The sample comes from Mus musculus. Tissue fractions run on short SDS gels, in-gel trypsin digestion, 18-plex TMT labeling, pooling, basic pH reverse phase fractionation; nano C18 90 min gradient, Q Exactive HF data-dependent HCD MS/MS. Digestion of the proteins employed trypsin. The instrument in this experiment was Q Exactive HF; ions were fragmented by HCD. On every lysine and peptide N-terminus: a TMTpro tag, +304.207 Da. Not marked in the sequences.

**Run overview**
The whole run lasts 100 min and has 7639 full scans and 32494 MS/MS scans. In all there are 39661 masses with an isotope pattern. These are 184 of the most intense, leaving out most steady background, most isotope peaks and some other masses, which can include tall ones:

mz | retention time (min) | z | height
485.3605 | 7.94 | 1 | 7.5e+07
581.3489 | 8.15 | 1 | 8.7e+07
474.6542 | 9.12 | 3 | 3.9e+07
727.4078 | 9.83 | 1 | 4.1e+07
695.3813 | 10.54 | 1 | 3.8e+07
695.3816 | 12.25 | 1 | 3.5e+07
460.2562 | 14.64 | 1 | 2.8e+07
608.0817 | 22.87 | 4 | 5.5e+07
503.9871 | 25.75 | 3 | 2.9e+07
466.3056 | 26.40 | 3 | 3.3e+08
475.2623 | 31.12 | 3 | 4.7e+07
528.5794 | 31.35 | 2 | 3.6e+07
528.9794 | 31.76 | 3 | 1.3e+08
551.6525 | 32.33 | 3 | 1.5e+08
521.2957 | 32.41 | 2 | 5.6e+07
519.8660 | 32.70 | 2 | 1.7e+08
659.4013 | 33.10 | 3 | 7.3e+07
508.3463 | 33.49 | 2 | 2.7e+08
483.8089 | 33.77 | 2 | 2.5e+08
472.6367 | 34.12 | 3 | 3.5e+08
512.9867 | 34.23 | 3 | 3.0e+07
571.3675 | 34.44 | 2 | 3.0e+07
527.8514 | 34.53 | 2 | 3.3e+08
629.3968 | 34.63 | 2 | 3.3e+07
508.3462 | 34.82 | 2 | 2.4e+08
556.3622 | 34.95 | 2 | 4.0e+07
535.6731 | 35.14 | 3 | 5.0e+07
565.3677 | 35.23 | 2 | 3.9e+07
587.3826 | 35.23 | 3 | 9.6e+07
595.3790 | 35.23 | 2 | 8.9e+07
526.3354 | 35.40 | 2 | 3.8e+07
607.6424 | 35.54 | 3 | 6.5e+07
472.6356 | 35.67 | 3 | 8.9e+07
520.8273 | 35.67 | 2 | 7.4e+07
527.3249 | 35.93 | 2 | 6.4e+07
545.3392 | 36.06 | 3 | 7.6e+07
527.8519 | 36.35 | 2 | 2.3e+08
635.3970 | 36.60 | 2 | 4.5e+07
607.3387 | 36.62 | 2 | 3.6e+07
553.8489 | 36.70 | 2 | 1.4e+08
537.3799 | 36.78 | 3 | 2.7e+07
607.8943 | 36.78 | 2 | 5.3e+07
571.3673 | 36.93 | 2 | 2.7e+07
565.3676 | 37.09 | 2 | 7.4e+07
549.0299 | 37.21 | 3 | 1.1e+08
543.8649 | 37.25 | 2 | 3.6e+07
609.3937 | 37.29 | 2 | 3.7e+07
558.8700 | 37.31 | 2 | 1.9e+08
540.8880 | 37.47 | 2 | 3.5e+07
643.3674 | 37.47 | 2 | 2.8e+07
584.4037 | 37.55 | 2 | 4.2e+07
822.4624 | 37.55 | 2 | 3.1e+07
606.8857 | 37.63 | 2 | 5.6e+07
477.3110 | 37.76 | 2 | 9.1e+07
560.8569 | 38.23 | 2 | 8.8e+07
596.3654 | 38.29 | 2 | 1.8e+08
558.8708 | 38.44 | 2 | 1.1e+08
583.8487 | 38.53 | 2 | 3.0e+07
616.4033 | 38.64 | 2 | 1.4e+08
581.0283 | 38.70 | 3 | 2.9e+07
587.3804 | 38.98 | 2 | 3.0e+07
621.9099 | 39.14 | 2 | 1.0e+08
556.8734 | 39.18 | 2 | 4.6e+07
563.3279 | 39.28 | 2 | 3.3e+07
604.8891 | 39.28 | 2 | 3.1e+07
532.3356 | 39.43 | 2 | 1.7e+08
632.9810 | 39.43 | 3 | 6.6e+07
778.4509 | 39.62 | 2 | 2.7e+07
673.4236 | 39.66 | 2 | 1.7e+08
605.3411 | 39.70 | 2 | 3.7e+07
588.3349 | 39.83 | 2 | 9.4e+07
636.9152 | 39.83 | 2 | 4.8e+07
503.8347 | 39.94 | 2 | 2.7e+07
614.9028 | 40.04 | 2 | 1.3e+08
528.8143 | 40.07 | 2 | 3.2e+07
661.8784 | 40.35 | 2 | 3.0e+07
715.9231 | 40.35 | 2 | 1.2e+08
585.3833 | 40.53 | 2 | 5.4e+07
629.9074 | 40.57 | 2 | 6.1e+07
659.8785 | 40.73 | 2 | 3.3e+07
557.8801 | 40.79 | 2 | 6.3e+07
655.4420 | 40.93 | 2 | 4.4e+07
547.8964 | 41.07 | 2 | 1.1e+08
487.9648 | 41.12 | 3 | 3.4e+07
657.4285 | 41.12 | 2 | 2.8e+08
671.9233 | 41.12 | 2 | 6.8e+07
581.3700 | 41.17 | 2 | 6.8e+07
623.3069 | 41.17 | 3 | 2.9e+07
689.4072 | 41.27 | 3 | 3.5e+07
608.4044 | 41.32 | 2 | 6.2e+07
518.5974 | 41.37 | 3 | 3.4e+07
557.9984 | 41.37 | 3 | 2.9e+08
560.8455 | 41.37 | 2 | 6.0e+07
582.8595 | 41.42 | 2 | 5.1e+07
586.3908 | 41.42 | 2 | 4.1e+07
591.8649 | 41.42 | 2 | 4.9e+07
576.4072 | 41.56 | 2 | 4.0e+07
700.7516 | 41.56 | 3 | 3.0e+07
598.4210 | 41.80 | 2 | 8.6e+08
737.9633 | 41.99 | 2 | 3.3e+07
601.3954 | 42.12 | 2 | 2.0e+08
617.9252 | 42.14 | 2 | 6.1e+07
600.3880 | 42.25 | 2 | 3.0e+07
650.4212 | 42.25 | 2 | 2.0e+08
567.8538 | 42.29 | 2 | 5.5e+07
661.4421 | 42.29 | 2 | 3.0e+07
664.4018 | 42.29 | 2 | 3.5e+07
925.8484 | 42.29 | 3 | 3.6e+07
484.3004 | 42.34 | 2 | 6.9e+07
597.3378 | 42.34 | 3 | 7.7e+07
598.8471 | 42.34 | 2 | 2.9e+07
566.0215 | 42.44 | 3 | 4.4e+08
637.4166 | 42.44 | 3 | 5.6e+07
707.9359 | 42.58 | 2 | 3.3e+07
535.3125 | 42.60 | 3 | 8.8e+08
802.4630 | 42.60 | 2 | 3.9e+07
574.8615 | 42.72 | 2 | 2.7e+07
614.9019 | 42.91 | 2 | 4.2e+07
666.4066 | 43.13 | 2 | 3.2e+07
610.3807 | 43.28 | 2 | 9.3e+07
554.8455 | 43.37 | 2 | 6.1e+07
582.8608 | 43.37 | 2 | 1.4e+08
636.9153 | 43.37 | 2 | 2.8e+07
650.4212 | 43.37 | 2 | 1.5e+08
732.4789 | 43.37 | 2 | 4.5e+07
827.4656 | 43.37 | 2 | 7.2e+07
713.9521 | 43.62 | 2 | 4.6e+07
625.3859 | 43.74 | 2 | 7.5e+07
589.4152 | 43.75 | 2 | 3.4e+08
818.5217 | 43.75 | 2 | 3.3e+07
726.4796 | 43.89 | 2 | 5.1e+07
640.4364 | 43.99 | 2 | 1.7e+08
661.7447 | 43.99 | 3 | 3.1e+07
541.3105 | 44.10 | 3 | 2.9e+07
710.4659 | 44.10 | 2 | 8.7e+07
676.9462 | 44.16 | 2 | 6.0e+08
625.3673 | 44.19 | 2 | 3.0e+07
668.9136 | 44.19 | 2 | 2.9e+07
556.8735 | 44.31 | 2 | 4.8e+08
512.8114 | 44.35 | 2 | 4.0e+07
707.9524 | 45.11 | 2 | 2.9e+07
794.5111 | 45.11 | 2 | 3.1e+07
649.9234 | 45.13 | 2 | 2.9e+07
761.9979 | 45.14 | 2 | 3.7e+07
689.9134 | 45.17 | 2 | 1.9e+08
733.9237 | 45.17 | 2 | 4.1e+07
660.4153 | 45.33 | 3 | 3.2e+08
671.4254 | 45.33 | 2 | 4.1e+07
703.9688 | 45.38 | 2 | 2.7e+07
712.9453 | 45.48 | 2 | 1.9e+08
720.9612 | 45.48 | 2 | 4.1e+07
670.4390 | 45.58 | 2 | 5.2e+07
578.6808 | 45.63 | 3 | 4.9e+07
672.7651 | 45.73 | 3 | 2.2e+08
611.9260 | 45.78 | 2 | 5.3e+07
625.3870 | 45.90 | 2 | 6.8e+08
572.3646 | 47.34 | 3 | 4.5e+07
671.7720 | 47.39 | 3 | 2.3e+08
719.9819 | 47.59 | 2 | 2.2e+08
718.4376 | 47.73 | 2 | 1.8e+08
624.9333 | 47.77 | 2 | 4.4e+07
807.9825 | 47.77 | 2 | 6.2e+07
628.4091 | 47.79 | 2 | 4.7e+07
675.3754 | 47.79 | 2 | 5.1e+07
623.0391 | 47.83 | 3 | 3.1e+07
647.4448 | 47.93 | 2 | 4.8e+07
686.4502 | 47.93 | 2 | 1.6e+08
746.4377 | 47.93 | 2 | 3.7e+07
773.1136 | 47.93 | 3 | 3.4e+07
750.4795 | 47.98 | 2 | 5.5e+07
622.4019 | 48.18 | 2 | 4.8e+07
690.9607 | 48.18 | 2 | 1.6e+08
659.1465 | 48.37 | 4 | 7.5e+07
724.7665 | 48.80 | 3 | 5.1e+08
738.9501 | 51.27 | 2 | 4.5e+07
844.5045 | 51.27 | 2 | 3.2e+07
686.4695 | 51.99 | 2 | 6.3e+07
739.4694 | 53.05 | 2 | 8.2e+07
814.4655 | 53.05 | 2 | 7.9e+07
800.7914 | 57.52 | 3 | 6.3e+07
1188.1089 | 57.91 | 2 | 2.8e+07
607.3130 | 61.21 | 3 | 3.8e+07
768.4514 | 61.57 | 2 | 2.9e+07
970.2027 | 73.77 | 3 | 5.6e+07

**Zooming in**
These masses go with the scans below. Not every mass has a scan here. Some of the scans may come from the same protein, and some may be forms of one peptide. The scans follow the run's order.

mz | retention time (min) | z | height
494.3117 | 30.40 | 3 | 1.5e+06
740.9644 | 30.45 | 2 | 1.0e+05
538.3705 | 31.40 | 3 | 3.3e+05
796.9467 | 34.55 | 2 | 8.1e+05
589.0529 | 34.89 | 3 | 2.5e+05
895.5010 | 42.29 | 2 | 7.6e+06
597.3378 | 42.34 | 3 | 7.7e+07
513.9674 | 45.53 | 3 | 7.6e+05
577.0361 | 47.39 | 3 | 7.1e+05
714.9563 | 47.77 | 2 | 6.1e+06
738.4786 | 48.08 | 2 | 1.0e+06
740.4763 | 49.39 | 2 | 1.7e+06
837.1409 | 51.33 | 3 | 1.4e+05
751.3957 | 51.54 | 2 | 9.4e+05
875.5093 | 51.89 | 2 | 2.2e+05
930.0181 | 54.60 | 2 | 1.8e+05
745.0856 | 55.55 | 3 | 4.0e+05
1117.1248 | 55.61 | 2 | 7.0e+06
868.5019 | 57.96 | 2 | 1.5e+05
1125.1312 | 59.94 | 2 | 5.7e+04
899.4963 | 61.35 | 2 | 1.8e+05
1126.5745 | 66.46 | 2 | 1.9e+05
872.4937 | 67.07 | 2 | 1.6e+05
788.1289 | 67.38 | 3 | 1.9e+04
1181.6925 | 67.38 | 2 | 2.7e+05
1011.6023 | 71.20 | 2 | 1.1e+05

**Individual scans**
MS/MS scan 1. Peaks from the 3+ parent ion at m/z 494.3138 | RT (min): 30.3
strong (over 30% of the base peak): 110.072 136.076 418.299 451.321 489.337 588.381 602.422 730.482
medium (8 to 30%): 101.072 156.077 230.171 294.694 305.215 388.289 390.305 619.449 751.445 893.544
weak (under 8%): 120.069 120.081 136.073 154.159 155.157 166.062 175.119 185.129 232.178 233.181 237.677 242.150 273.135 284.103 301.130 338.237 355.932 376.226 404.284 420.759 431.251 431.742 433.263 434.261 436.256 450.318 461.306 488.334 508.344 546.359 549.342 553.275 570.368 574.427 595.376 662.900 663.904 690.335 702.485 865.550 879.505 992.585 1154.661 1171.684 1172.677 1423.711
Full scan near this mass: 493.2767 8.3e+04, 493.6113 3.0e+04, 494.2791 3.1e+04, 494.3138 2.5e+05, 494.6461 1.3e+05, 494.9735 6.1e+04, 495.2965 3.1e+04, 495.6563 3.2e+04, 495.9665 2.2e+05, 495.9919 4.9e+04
Fragment matches: imm Q (101.072), imm H (110.072), imm Y (136.076), int. AL (185.129), int. LQ (242.150), int. YH-CO (273.135), y2 2+ (294.694), int. YH (301.130), whole tag (305.215), y3 2+ (376.226), a1 (390.305), b1 (418.299), y4-NH3 2+ (431.742), y1 (451.321), b2 (489.337), y2-H2O (570.368), a3 (574.427), y2 (588.381), b3 (602.422), a4 (702.485), b4 (730.482), y3 (751.445), a5 (865.550), y4 (879.505), b5 (893.544), y5 (992.585)
Candidate sequences:
1. IALQYHK | very strong, 99%
Source protein: Trans-L-3-hydroxyproline dehydratase (L3hypdh, Q9CXA2)

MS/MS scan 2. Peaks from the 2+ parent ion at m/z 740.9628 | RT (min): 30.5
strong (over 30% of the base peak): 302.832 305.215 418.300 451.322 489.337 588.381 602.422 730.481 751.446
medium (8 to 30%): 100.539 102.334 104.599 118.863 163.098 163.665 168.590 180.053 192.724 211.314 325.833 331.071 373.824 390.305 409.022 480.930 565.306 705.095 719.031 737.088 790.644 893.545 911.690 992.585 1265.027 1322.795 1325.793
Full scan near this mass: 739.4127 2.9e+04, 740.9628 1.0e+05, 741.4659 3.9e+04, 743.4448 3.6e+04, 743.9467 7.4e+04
The same neutral mass as scan 1, in a different charge state and at about the same time. The peaks in common include that scan's b2, b3, b4, b5, y1, y2, y3 and y5.
Fragment matches: whole tag (305.215), a1 (390.305), b1 (418.300), y1 (451.322), b2 (489.337), y2 (588.381), b3 (602.422), b4 (730.481), y3 (751.446), b5 (893.545), y5 (992.585)
Candidate sequences:
1. IALQYHK | very strong, 99%
Source protein: Trans-L-3-hydroxyproline dehydratase (L3hypdh, Q9CXA2)

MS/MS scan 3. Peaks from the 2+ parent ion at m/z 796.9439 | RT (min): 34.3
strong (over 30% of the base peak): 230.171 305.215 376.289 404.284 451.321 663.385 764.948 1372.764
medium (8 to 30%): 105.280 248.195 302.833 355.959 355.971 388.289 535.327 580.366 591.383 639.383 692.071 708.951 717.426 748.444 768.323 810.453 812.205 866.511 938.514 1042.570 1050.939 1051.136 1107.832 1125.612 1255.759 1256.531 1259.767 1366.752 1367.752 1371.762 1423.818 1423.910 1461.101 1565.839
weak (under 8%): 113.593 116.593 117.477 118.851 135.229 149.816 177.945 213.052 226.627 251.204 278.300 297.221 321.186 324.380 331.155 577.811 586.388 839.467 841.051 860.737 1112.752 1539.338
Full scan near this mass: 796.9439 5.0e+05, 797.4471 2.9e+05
Fragment matches: whole tag (305.215), a1 (376.289), b1 (404.284), y1 (451.321), b2 (535.327), y3-CH4SO (591.383), b3 (663.385), parent-CH4SO 2+ (764.948), b4 (810.453), y5-CH4SO (866.511), b5 (938.514), y7-CH4SO (1125.612)
Candidate sequences:
1. VMQFQGM[+15.9949]K | very strong, 98%
Source protein: Legumain (Lgmn, O89017)

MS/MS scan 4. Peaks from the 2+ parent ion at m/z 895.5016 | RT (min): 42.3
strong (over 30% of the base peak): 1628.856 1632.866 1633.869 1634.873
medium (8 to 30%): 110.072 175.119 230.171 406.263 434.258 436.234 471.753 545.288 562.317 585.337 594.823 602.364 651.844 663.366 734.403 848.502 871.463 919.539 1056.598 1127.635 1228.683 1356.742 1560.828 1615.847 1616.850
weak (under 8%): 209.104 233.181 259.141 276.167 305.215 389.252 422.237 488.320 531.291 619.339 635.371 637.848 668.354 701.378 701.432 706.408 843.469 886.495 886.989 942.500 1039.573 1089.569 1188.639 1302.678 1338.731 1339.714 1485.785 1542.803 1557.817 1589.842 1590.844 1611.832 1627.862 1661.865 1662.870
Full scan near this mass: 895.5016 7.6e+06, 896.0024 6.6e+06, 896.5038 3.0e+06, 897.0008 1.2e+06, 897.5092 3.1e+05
Fragment matches: imm H (110.072), y1 (175.119), int. AH (209.104), y2-NH3 (259.141), y2 (276.167), whole tag (305.215), y3 (389.252), a1 (406.263), b1 (434.258), b6 2+ (471.753), y4 (488.320), b7 2+ (545.288), b2 (562.317), y5-NH3 (585.337), b8 2+ (594.823), y5 (602.364), a3 (635.371), b9 2+ (651.844), b3 (663.366), b10 2+ (701.378), y6 (701.432), a4 (706.408), b4 (734.403), a5 (843.469), y7 (848.502), b5 (871.463), parent-H2O 2+ (886.495), parent-NH3 2+ (886.989), y8 (919.539), b6 (942.500), y9-NH3 (1039.573), y9 (1056.598), b7 (1089.569), y10 (1127.635), b8 (1188.639), y11 (1228.683), b9 (1302.678), y12-H2O (1338.731), y12-NH3 (1339.714), y12 (1356.742)
Candidate sequences:
1. EQTAHAFVNVLTR | very strong, 99%
Source protein: Fatty acid synthase (Fasn, P19096)

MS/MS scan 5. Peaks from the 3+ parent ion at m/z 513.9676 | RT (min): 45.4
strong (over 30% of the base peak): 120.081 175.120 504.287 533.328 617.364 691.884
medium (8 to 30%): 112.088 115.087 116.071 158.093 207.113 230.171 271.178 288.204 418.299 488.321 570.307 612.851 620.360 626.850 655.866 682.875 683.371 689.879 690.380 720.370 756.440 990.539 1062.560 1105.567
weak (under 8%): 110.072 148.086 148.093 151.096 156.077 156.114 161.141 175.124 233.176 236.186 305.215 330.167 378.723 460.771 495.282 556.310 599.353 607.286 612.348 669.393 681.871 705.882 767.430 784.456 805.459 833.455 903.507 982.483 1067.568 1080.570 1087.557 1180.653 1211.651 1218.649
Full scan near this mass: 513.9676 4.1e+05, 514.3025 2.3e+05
Fragment matches: imm R-NH3 (112.088), imm F (120.081), y1-NH3 (158.093), y1 (175.120), y2-NH3 (271.178), y2 (288.204), whole tag (305.215), int. ESI (330.167), y6-NH3 2+ (378.723), b1 (418.299), y7 2+ (460.771), y4 (488.321), y8-H2O 2+ (495.282), y8 2+ (504.287), b2 (533.328), b7 2+ (570.307), y5-H2O (599.353), y5 (617.364), b3 (620.360), b8 2+ (626.850), y6-NH3 (756.440), b4 (767.430), y7-NH3 (903.507), y8-NH3 (990.539), y9-NH3 (1105.567)
Candidate sequences:
1. LDSFRESILR | very strong, 99%
Source protein: Fatty acid synthase (Fasn, P19096)

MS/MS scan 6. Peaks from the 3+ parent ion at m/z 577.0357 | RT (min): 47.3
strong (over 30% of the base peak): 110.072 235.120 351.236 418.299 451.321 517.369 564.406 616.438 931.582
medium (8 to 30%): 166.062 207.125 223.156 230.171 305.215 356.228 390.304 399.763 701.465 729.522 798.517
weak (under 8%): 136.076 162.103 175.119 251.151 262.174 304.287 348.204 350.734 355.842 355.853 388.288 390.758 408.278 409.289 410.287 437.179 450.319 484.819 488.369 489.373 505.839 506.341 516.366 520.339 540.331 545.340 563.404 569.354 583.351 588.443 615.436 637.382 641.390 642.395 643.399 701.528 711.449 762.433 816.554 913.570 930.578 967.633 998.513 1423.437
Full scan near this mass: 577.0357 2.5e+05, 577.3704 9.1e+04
Fragment matches: imm H (110.072), int. PH-CO (207.125), int. HI-CO (223.156), int. PH (235.120), int. HI (251.151), whole tag (305.215), int. PHI (348.204), y3 2+ (351.236), a1 (390.304), y4 2+ (399.763), b1 (418.299), int. SDPH (437.179), y1 (451.321), a2 (489.373), b2 (517.369), y2 (564.406), b8 2+ (583.351), a3 (588.443), b3 (616.438), y3 (701.465), a4 (701.528), b4 (729.522), y4 (798.517), b5 (816.554), b6-H2O (913.570), b6 (931.582)
Candidate sequences:
1. LVVISDPHIK | very strong, 99%
Source protein: Neutral alpha-glucosidase C (Ganc, Q8BVW0)

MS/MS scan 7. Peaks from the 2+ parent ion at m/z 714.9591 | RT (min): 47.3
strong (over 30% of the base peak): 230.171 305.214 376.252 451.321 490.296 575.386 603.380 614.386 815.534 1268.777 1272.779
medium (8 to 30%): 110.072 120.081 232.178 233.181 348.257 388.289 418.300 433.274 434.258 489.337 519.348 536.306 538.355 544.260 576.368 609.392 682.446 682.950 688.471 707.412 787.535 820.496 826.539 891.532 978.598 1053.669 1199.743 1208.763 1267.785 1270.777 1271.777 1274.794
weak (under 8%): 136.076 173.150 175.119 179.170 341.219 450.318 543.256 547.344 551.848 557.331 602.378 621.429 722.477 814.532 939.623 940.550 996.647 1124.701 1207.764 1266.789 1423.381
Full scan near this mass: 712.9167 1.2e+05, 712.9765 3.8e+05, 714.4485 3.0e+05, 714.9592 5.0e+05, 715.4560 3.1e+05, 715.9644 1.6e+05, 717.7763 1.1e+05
Fragment matches: imm Y (136.076), whole tag (305.214), int. GGLL (341.219), a1 (348.257), b1 (376.252), b2 (433.274), y1 (451.321), b3 (490.296), a4 (575.386), b4 (603.380), y2 (614.386), a6 (787.535), b6 (815.534), y4 (826.539), y5 (939.623), b7 (978.598), y6 (996.647), y7 (1053.669)
Candidate sequences:
1. AGGLLVYK | very strong, 99%
Source protein: Alpha-N-acetylglucosaminidase (Naglu, O88325)

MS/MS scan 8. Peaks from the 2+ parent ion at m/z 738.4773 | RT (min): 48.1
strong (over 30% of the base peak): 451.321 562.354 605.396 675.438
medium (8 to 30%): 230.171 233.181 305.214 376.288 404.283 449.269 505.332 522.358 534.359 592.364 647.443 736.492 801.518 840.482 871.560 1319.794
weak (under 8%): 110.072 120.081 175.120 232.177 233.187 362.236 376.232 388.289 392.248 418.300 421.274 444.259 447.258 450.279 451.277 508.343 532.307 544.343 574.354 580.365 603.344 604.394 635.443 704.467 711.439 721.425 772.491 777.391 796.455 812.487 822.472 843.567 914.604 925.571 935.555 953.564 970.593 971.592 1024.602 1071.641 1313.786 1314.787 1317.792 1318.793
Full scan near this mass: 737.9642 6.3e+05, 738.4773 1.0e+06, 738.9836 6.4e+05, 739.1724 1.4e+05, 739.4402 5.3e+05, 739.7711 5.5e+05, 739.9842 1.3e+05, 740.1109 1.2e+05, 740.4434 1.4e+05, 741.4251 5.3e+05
Fragment matches: whole tag (305.214), b1 (362.236), a2 (421.274), b2 (449.269), y1 (451.321), y2 (508.343), a3 (534.359), b3-H2O (544.343), b3 (562.354), y3 (605.396), a4 (647.443), b4 (675.438), y4 (704.467), b5 (772.491), y5 (801.518), a6 (843.567), b6 (871.560), y6 (914.604)
Candidate sequences:
1. GSLLPVPGK | very strong, 99%
Source protein: Protein YIPF1 (Yipf1, Q91VU1)

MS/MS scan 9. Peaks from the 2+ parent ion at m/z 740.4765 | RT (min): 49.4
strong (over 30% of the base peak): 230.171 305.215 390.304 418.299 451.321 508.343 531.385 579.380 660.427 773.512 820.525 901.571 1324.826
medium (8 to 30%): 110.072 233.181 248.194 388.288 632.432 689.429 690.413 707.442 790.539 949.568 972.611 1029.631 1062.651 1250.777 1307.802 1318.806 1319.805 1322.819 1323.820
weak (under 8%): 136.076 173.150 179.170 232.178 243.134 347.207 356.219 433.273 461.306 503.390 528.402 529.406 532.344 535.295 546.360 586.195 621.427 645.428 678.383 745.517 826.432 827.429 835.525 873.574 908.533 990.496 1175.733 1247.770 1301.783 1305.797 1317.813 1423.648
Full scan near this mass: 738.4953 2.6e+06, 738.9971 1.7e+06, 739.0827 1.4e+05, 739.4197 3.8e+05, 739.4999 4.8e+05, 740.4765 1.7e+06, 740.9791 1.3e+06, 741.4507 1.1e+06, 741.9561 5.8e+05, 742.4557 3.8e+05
Fragment matches: int. LE (243.134), whole tag (305.215), int. LEL (356.219), a1 (390.304), b1 (418.299), y1 (451.321), a2 (503.390), y2 (508.343), b2 (531.385), y3 (579.380), a3 (632.432), b3 (660.427), y4-H2O (689.429), y4-NH3 (690.413), y4 (707.442), a4 (745.517), b4 (773.512), y5 (820.525), a5 (873.574), b5 (901.571), y6 (949.568), b6 (972.611), b7 (1029.631), y7 (1062.651)
Candidate sequences:
1. LLELQAGK | very strong, 99%
Source protein: Glucosidase 2 subunit beta (Prkcsh, O08795)

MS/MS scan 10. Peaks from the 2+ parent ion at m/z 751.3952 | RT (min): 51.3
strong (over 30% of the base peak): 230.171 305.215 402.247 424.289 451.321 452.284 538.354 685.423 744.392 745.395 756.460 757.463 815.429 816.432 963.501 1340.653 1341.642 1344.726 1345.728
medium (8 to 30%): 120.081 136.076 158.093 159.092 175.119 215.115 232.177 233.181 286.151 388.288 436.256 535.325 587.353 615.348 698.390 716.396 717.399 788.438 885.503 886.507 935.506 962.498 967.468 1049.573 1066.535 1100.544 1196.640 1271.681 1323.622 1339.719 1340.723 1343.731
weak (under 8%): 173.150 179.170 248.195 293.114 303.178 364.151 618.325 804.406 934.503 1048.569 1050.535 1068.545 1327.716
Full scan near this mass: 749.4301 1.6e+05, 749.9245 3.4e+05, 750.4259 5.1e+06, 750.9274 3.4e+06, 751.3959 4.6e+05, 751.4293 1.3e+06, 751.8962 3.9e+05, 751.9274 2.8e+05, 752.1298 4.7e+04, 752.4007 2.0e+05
Fragment matches: imm Y (136.076), y1-NH3 (158.093), imm W (159.092), y1 (175.119), y2-NH3 (215.115), y3-NH3 (286.151), y3 (303.178), whole tag (305.215), y4 (402.247), b1 (436.256), b2 (535.325), y6 (618.325), b3 (698.390), y7 (804.406), y8 (967.468), y9 (1066.535), b6 (1100.544)
Candidate sequences:
1. MVYWTDVAGR | strong, 90%
Source protein: Nidogen-2 (Nid2, O88322)
Probable co-eluting peptide: FYEAFSK (2+, m/z 750.42): y1 (451.321), y2 (538.354), b2 (615.348), y3 (685.423), b3 (744.392), y4 (756.460), b4 (815.429), y5 (885.503), b5 (962.498), y6 (1048.569)

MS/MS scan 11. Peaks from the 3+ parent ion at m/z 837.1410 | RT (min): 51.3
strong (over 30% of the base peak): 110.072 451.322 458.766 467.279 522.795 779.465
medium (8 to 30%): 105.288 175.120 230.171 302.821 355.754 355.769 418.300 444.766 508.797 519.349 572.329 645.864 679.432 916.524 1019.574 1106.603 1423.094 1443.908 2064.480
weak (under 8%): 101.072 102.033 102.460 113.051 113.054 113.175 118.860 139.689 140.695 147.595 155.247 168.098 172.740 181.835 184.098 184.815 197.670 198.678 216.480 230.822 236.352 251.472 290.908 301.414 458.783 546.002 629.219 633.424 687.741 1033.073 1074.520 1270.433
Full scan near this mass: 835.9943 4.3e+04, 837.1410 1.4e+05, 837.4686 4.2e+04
Fragment matches: imm Q (101.072), imm H (110.072), b1 (418.300), y1 (451.322), b5 2+ (458.766), b2 (519.349), b6 2+ (522.795), b7 2+ (572.329), b8 2+ (645.864), y3 (679.432), b4 (779.465), b5 (916.524), y6 (1019.574), y7 (1106.603)
Candidate sequences:
1. ITPYHQVFLSPNEEVK | very strong, 99%
Source protein: WD repeat- and FYVE domain-containing protein 4 (Wdfy4, E9Q2M9)

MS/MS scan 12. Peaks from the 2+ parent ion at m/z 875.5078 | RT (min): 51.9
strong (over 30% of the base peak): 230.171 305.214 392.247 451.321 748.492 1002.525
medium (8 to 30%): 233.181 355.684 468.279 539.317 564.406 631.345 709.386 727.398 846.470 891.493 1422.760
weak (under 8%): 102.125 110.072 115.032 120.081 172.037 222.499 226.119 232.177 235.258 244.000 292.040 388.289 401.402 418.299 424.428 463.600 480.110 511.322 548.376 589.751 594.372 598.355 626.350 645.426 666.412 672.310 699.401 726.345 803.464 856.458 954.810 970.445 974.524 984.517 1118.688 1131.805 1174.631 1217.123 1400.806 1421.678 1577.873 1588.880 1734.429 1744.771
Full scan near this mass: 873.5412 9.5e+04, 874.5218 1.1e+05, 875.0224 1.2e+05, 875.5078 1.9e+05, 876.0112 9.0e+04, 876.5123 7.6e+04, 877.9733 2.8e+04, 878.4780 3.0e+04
Fragment matches: imm F (120.081), int. QP (226.119), whole tag (305.214), b1 (392.247), y1 (451.321), a2 (511.322), b2 (539.317), y2 (564.406), a3 (598.355), b3 (626.350), a4 (699.401), b4-H2O (709.386), b4 (727.398), y4 (748.492), b5-H2O (856.458), a6 (974.524), b6-H2O (984.517), b6 (1002.525)
Candidate sequences:
1. SFSTFQPSLK | very strong, 99%
Source protein: WD repeat- and FYVE domain-containing protein 4 (Wdfy4, E9Q2M9)

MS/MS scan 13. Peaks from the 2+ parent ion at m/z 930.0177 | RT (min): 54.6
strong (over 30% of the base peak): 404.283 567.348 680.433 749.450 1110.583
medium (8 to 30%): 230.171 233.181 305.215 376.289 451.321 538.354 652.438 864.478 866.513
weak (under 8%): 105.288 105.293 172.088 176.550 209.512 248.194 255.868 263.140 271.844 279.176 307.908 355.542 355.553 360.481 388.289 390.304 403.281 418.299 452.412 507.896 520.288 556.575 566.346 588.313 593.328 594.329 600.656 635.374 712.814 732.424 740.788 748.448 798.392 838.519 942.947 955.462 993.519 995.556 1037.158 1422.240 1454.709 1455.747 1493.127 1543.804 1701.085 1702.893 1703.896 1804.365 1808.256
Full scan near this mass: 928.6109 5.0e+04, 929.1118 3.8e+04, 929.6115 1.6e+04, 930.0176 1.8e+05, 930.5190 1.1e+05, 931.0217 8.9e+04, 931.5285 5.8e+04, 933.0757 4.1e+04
Fragment matches: whole tag (305.215), a1 (376.289), b1 (404.283), y1 (451.321), y2 (538.354), b2 (567.348), y3-NH3 (635.374), a3 (652.438), b3 (680.433), y4-NH3 (732.424), y4 (749.450), a4 (838.519), y5 (864.478), b4 (866.513), y6 (993.519), b5 (995.556), b6 (1110.583), y9 (1455.747)
Candidate sequences:
1. VYLWEDPNSK | very strong, 99%
Source protein: Fatty acid synthase (Fasn, P19096)

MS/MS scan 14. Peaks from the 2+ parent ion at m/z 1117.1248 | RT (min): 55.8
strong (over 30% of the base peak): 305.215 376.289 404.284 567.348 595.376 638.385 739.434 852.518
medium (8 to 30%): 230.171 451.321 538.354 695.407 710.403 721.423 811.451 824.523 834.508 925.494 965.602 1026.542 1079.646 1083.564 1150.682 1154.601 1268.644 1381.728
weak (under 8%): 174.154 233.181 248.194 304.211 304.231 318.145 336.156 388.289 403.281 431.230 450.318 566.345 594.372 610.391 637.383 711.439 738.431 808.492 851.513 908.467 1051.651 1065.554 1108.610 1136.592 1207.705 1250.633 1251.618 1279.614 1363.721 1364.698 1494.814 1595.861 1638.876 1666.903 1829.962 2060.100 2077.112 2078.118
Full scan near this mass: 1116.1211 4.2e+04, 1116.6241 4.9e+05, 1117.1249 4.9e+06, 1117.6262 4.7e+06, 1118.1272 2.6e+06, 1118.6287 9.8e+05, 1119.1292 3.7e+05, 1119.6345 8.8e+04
Fragment matches: whole tag (305.215), int. YAT-H2O (318.145), int. YAT (336.156), a1 (376.289), b1 (404.284), y1 (451.321), y2 (538.354), b2 (567.348), y3 (595.376), a3 (610.391), b3 (638.385), y4 (710.403), a4 (711.439), b4-H2O (721.423), b4 (739.434), y5 (811.451), a5 (824.523), b5-H2O (834.508), b5 (852.518), y6-NH3 (908.467), y6 (925.494), b6 (965.602), y7 (1026.542), a7 (1051.651), y8-H2O (1065.554), b7 (1079.646), y8 (1083.564), parent-NH3 2+ (1108.610), y9-H2O (1136.592), b8 (1150.682), y9 (1154.601), b9 (1207.705), y10-H2O (1250.633), y10-NH3 (1251.618), y10 (1268.644), y11-H2O (1363.721), y11-NH3 (1364.698), y11 (1381.728), y12 (1494.814), y13 (1595.861), b13 (1638.876), y14 (1666.903), y15 (1829.962)
Candidate sequences:
1. VYATILNAGTNTDGSK | very strong, 99%
Source protein: Fatty acid synthase (Fasn, P19096)

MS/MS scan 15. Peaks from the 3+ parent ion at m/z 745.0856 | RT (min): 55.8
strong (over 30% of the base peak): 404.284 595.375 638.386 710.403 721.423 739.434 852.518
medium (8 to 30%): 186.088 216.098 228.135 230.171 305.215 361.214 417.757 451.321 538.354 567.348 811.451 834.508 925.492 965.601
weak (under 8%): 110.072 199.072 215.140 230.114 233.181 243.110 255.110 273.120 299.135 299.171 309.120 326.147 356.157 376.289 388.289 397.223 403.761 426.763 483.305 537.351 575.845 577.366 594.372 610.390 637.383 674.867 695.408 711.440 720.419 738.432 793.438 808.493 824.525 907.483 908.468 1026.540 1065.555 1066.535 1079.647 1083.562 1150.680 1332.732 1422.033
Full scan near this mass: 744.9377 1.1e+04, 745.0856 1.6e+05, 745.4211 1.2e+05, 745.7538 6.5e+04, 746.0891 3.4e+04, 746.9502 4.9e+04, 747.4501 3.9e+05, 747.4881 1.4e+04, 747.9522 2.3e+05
Same neutral mass as scan 14, in a different charge state and at about the same time. The peaks in common include scan 14's y1, y2, y3, y4, y5, y6, y7 and y8.
Fragment matches: int. NA (186.088), int. TI (215.140), int. TN (216.098), int. LN (228.135), int. AGT (230.114), int. NAG (243.110), int. GTN-H2O (255.110), int. GTN (273.120), int. LNA (299.171), whole tag (305.215), a1 (376.289), y5-H2O 2+ (397.223), b1 (404.284), y1 (451.321), y2 (538.354), b2 (567.348), y3-H2O (577.366), y3 (595.375), a3 (610.390), b3 (638.386), y4 (710.403), a4 (711.440), b4-H2O (721.423), b4 (739.434), y5-H2O (793.438), y5 (811.451), a5 (824.525), b5-H2O (834.508), b5 (852.518), y6-H2O (907.483), y6-NH3 (908.468), y6 (925.492), b6 (965.601), y7 (1026.540), y8-H2O (1065.555), y8-NH3 (1066.535), b7 (1079.647), y8 (1083.562), b8 (1150.680)
Candidate sequences:
1. VYATILNAGTNTDGSK | very strong, 99%
Source protein: Fatty acid synthase (Fasn, P19096)

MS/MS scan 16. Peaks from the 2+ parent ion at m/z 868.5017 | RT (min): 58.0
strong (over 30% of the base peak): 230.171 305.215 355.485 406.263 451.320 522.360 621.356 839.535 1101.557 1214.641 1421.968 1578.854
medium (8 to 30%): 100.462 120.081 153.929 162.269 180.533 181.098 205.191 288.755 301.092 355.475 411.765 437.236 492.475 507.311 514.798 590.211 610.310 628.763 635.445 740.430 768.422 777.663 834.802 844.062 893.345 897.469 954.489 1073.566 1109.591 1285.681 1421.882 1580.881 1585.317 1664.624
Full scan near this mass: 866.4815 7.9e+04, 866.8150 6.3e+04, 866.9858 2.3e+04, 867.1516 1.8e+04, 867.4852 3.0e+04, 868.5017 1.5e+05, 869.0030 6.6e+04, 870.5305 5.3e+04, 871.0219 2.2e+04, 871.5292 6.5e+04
Fragment matches: imm F (120.081), whole tag (305.215), b1 (406.263), y1 (451.320), b2 (507.311), y2 (522.360), b3 (621.356), y3 (635.445), a4 (740.430), b4 (768.422), y5 (839.535), b5 (897.469), b6 (954.489), a7 (1073.566), b7 (1101.557), b8 (1214.641), b9 (1285.681)
Candidate sequences:
1. TTNFEGFLAK | very strong, 99%
Source protein: Vacuolar protein sorting-associated protein 53 homolog (Vps53, Q8CCB4)

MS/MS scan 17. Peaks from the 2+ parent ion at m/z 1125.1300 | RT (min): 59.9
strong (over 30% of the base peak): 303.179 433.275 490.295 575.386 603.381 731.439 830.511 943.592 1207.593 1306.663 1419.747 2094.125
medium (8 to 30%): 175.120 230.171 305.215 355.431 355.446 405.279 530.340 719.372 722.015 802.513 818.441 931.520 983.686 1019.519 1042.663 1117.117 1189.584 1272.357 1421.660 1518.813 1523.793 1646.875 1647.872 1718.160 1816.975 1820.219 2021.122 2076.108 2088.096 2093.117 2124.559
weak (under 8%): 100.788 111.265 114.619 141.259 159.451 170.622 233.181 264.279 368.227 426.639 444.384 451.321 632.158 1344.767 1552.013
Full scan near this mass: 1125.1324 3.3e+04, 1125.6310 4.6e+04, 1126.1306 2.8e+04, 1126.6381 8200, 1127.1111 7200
Fragment matches: y1 (175.120), y3 (303.179), whole tag (305.215), a1 (405.279), b1 (433.275), b2 (490.295), a3 (575.386), b3 (603.381), y7 (719.372), b4 (731.439), a5 (802.513), y8 (818.441), b5 (830.511), b6 (943.592), y10 (1019.519), b7 (1042.663), y12-H2O (1189.584), y12 (1207.593), y13 (1306.663), y14 (1419.747), y15 (1518.813), y16 (1646.875), y16 13C (1647.872), y18 (1816.975)
Candidate sequences:
1. QGIQVLVSTSNVSSLEGAR | very strong, 99%
Source protein: Fatty acid synthase (Fasn, P19096)

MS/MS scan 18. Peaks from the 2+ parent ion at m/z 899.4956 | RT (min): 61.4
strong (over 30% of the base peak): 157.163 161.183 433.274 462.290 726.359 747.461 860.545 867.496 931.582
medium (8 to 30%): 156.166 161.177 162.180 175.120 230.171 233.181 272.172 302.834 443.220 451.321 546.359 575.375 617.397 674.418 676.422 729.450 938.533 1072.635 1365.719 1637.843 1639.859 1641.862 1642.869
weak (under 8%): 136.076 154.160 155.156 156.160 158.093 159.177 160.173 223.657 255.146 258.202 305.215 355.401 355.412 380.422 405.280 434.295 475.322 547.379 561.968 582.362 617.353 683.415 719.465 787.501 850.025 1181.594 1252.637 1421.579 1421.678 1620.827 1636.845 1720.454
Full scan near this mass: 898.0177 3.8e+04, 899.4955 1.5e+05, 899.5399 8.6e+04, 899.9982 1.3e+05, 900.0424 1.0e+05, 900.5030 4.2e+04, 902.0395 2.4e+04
Fragment matches: imm Y (136.076), y1-NH3 (158.093), y1 (175.120), y2-NH3 (255.146), y2 (272.172), whole tag (305.215), a1 (405.280), b1 (433.274), b2 (546.359), b3 (617.397), b4 (674.418), y5 (726.359), b5 (787.501), b8 (1072.635), y10 (1181.594), y11 (1252.637), y12 (1365.719)
Candidate sequences:
1. QLAGLVADYYQPR | very strong, 99%
Source protein: Alpha-N-acetylglucosaminidase (Naglu, O88325)

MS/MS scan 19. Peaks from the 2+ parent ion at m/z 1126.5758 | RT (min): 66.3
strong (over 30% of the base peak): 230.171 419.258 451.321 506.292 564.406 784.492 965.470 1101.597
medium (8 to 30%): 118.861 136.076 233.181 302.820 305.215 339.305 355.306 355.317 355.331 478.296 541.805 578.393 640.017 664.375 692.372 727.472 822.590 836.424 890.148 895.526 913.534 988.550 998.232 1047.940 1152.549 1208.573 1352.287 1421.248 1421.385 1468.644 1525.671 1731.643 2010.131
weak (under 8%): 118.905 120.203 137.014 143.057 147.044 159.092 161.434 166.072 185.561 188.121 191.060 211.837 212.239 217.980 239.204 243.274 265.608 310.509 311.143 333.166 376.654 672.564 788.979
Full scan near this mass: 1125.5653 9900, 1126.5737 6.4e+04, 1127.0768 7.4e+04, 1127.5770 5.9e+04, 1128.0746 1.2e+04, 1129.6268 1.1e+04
Fragment matches: imm Y (136.076), imm W (159.092), whole tag (305.215), b1 (419.258), y1 (451.321), a2 (478.296), b2 (506.292), y2 (564.406), a3 (664.375), b3 (692.372), y3 (727.472), y4 (784.492), b5 (836.424), y5-H2O (895.526), y5 (913.534), b6 (965.470), y7 (1101.597), b8 (1208.573), b10 (1468.644), b11 (1525.671)
Candidate sequences:
1. NSWGSEWGMEGYIK | very strong, 99%
Source protein: Procathepsin L (Ctsl, P06797)

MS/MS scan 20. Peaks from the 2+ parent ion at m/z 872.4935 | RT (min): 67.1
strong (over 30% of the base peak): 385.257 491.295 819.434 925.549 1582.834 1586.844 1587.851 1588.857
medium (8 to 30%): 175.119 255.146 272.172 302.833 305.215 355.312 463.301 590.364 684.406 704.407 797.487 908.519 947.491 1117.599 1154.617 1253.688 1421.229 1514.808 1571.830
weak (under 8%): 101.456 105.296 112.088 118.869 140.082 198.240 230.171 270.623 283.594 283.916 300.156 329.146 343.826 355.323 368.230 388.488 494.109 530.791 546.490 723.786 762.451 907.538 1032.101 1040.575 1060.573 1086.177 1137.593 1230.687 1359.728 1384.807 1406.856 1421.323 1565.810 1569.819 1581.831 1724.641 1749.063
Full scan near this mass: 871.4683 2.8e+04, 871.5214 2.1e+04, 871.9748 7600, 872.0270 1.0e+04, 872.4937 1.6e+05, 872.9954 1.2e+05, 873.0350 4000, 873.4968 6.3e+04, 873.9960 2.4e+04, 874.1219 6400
Fragment matches: imm R-NH3 (112.088), y1 (175.119), y2-NH3 (255.146), y2 (272.172), int. GIE (300.156), whole tag (305.215), int. VND (329.146), y3-NH3 (368.230), y3 (385.257), a1 (463.301), b1 (491.295), b2 (590.364), y6 (684.406), b3 (704.407), y7 (797.487), b4 (819.434), y8-H2O (907.538), y8-NH3 (908.519), y8 (925.549), b5 (947.491), y9 (1040.575), b6 (1060.573), b7 (1117.599), y10-NH3 (1137.593), y10 (1154.617), b8 (1230.687), y11 (1253.688), b9 (1359.728)
Candidate sequences:
1. WVNDQLGIELPR | very strong, 99%
Source protein: Complement C1s-1 subcomponent (C1s2, Q8CFG8) (or a close relative)

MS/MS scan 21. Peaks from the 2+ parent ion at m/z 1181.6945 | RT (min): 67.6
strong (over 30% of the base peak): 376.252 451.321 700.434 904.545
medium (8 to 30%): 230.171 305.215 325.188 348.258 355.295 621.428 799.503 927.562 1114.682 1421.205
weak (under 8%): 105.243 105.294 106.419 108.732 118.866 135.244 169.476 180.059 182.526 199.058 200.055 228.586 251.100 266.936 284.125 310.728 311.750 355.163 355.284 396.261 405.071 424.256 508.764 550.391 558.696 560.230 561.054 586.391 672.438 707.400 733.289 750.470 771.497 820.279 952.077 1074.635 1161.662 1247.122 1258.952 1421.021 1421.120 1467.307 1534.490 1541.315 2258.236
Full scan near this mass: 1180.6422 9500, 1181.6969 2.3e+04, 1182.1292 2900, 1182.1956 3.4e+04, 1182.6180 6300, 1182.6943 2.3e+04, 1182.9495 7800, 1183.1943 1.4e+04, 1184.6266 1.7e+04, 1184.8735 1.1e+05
Fragment matches: int. PGE (284.125), whole tag (305.215), int. PLN (325.188), a1 (348.258), int. PGEA (355.163), b1 (376.252), int. PLNV (424.256), y1 (451.321), y2 (550.391), b3 (586.391), y3 (621.428), a4 (672.438), b4 (700.434), y4 (750.470), b5 (799.503), y6 (904.545), b6 (927.562), b7 (1074.635), y8 (1114.682), b8 (1161.662)
Candidate sequences:
1. APLNVQFSSPLPGEAVK | very strong, 99%
Source protein: Filamin-B (Flnb, Q80X90)

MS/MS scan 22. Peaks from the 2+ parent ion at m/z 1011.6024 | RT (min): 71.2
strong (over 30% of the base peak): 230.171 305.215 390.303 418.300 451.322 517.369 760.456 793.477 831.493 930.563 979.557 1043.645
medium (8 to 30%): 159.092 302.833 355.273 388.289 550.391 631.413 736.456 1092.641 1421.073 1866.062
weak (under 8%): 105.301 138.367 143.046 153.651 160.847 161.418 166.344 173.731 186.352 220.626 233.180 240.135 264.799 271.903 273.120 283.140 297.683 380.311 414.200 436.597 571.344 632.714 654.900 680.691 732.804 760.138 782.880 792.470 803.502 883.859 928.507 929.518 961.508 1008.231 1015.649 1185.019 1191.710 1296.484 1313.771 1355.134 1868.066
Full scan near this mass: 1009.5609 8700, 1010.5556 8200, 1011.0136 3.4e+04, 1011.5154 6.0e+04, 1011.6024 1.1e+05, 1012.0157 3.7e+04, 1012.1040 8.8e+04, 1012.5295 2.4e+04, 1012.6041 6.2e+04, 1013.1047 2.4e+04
Fragment matches: imm W (159.092), whole tag (305.215), a1 (390.303), int. VNEA (414.200), b1 (418.300), y1 (451.322), b2 (517.369), y2 (550.391), b3 (631.413), y4 (736.456), b4 (760.456), y5 (793.477), a5 (803.502), b5 (831.493), b6 (930.563), y6 (979.557), a7 (1015.649), b7 (1043.645), y7 (1092.641), y8 (1191.710)
Candidate sequences:
1. IVNEAVIWGGEVK | very strong, 99%
Source protein: Peroxisomal succinyl-coenzyme A thioesterase (Acot4, Q8BWN8)

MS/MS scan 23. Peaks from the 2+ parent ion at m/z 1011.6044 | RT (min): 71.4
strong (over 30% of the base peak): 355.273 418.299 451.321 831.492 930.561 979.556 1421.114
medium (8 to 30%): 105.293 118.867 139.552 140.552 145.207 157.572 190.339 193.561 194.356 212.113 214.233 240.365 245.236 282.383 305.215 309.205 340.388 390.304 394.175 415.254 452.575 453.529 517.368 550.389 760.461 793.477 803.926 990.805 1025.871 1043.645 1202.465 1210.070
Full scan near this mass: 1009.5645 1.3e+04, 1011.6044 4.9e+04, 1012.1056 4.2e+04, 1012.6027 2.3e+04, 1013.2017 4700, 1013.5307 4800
The same precursor as scan 22 and at about the same time. Shared peaks include that scan's b4, b5, b6, b7, y1, y2, y5 and y6.
Fragment matches: whole tag (305.215), a1 (390.304), b1 (418.299), y1 (451.321), b2 (517.368), y2 (550.389), b4 (760.461), y5 (793.477), b5 (831.492), b6 (930.561), y6 (979.556), b7 (1043.645)
Candidate sequences:
1. IVNEAVIWGGEVK | very strong, 99%
Source protein: Peroxisomal succinyl-coenzyme A thioesterase (Acot4, Q8BWN8)

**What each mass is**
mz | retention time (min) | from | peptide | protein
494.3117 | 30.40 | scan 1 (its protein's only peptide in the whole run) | IALQYHK | L3hypdh (rests on one peptide)
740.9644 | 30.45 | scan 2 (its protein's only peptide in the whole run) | IALQYHK | L3hypdh (rests on one peptide)
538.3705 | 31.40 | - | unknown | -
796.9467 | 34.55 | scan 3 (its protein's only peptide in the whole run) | VMQFQGM[+15.9949]K | Lgmn (rests on one peptide)
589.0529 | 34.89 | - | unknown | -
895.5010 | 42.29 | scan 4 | EQTAHAFVNVLTR | Fasn
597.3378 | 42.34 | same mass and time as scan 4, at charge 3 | EQTAHAFVNVLTR | Fasn
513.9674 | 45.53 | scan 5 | LDSFRESILR | Fasn
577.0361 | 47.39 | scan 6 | LVVISDPHIK | Ganc
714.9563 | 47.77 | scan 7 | AGGLLVYK | Naglu
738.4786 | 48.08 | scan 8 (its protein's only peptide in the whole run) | GSLLPVPGK | Yipf1 (rests on one peptide)
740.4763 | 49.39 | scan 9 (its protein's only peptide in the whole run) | LLELQAGK | Prkcsh (rests on one peptide)
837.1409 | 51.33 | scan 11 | ITPYHQVFLSPNEEVK | Wdfy4
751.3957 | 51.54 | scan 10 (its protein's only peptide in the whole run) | MVYWTDVAGR | Nid2 (rests on one peptide)
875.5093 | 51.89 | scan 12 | SFSTFQPSLK | Wdfy4
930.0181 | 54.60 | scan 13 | VYLWEDPNSK | Fasn
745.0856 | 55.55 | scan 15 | VYATILNAGTNTDGSK | Fasn
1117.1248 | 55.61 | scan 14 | VYATILNAGTNTDGSK | Fasn
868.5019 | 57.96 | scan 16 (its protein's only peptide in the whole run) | TTNFEGFLAK | Vps53 (rests on one peptide)
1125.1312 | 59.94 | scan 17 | QGIQVLVSTSNVSSLEGAR | Fasn
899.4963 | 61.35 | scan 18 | QLAGLVADYYQPR | Naglu
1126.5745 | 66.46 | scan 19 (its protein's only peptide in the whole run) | NSWGSEWGMEGYIK | Ctsl (rests on one peptide)
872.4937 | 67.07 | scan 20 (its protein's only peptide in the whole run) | WVNDQLGIELPR | C1s2 (or a close relative) (rests on one peptide)
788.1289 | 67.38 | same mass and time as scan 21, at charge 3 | APLNVQFSSPLPGEAVK | Flnb
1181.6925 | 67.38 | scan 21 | APLNVQFSSPLPGEAVK | Flnb
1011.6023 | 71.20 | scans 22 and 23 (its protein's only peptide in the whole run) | IVNEAVIWGGEVK | Acot4 (rests on one peptide)

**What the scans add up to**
- Scans 4, 5, 13, 14, 15 and 17: 5 peptides of Fatty acid synthase (Fasn, P19096). These scans cover residues 242-257, 513-522, 958-967, 1519-1531 and 1928-1946 of its 2504 residues.
- Scans 7 and 18: 2 peptides of Alpha-N-acetylglucosaminidase (Naglu, O88325). These scans cover residues 592-599 and 660-672 of its 739 residues.
- Scans 11 and 12: 2 peptides of WD repeat- and FYVE domain-containing protein 4 (Wdfy4, E9Q2M9). These scans cover residues 2080-2095 and 2506-2515 of its 3183 residues.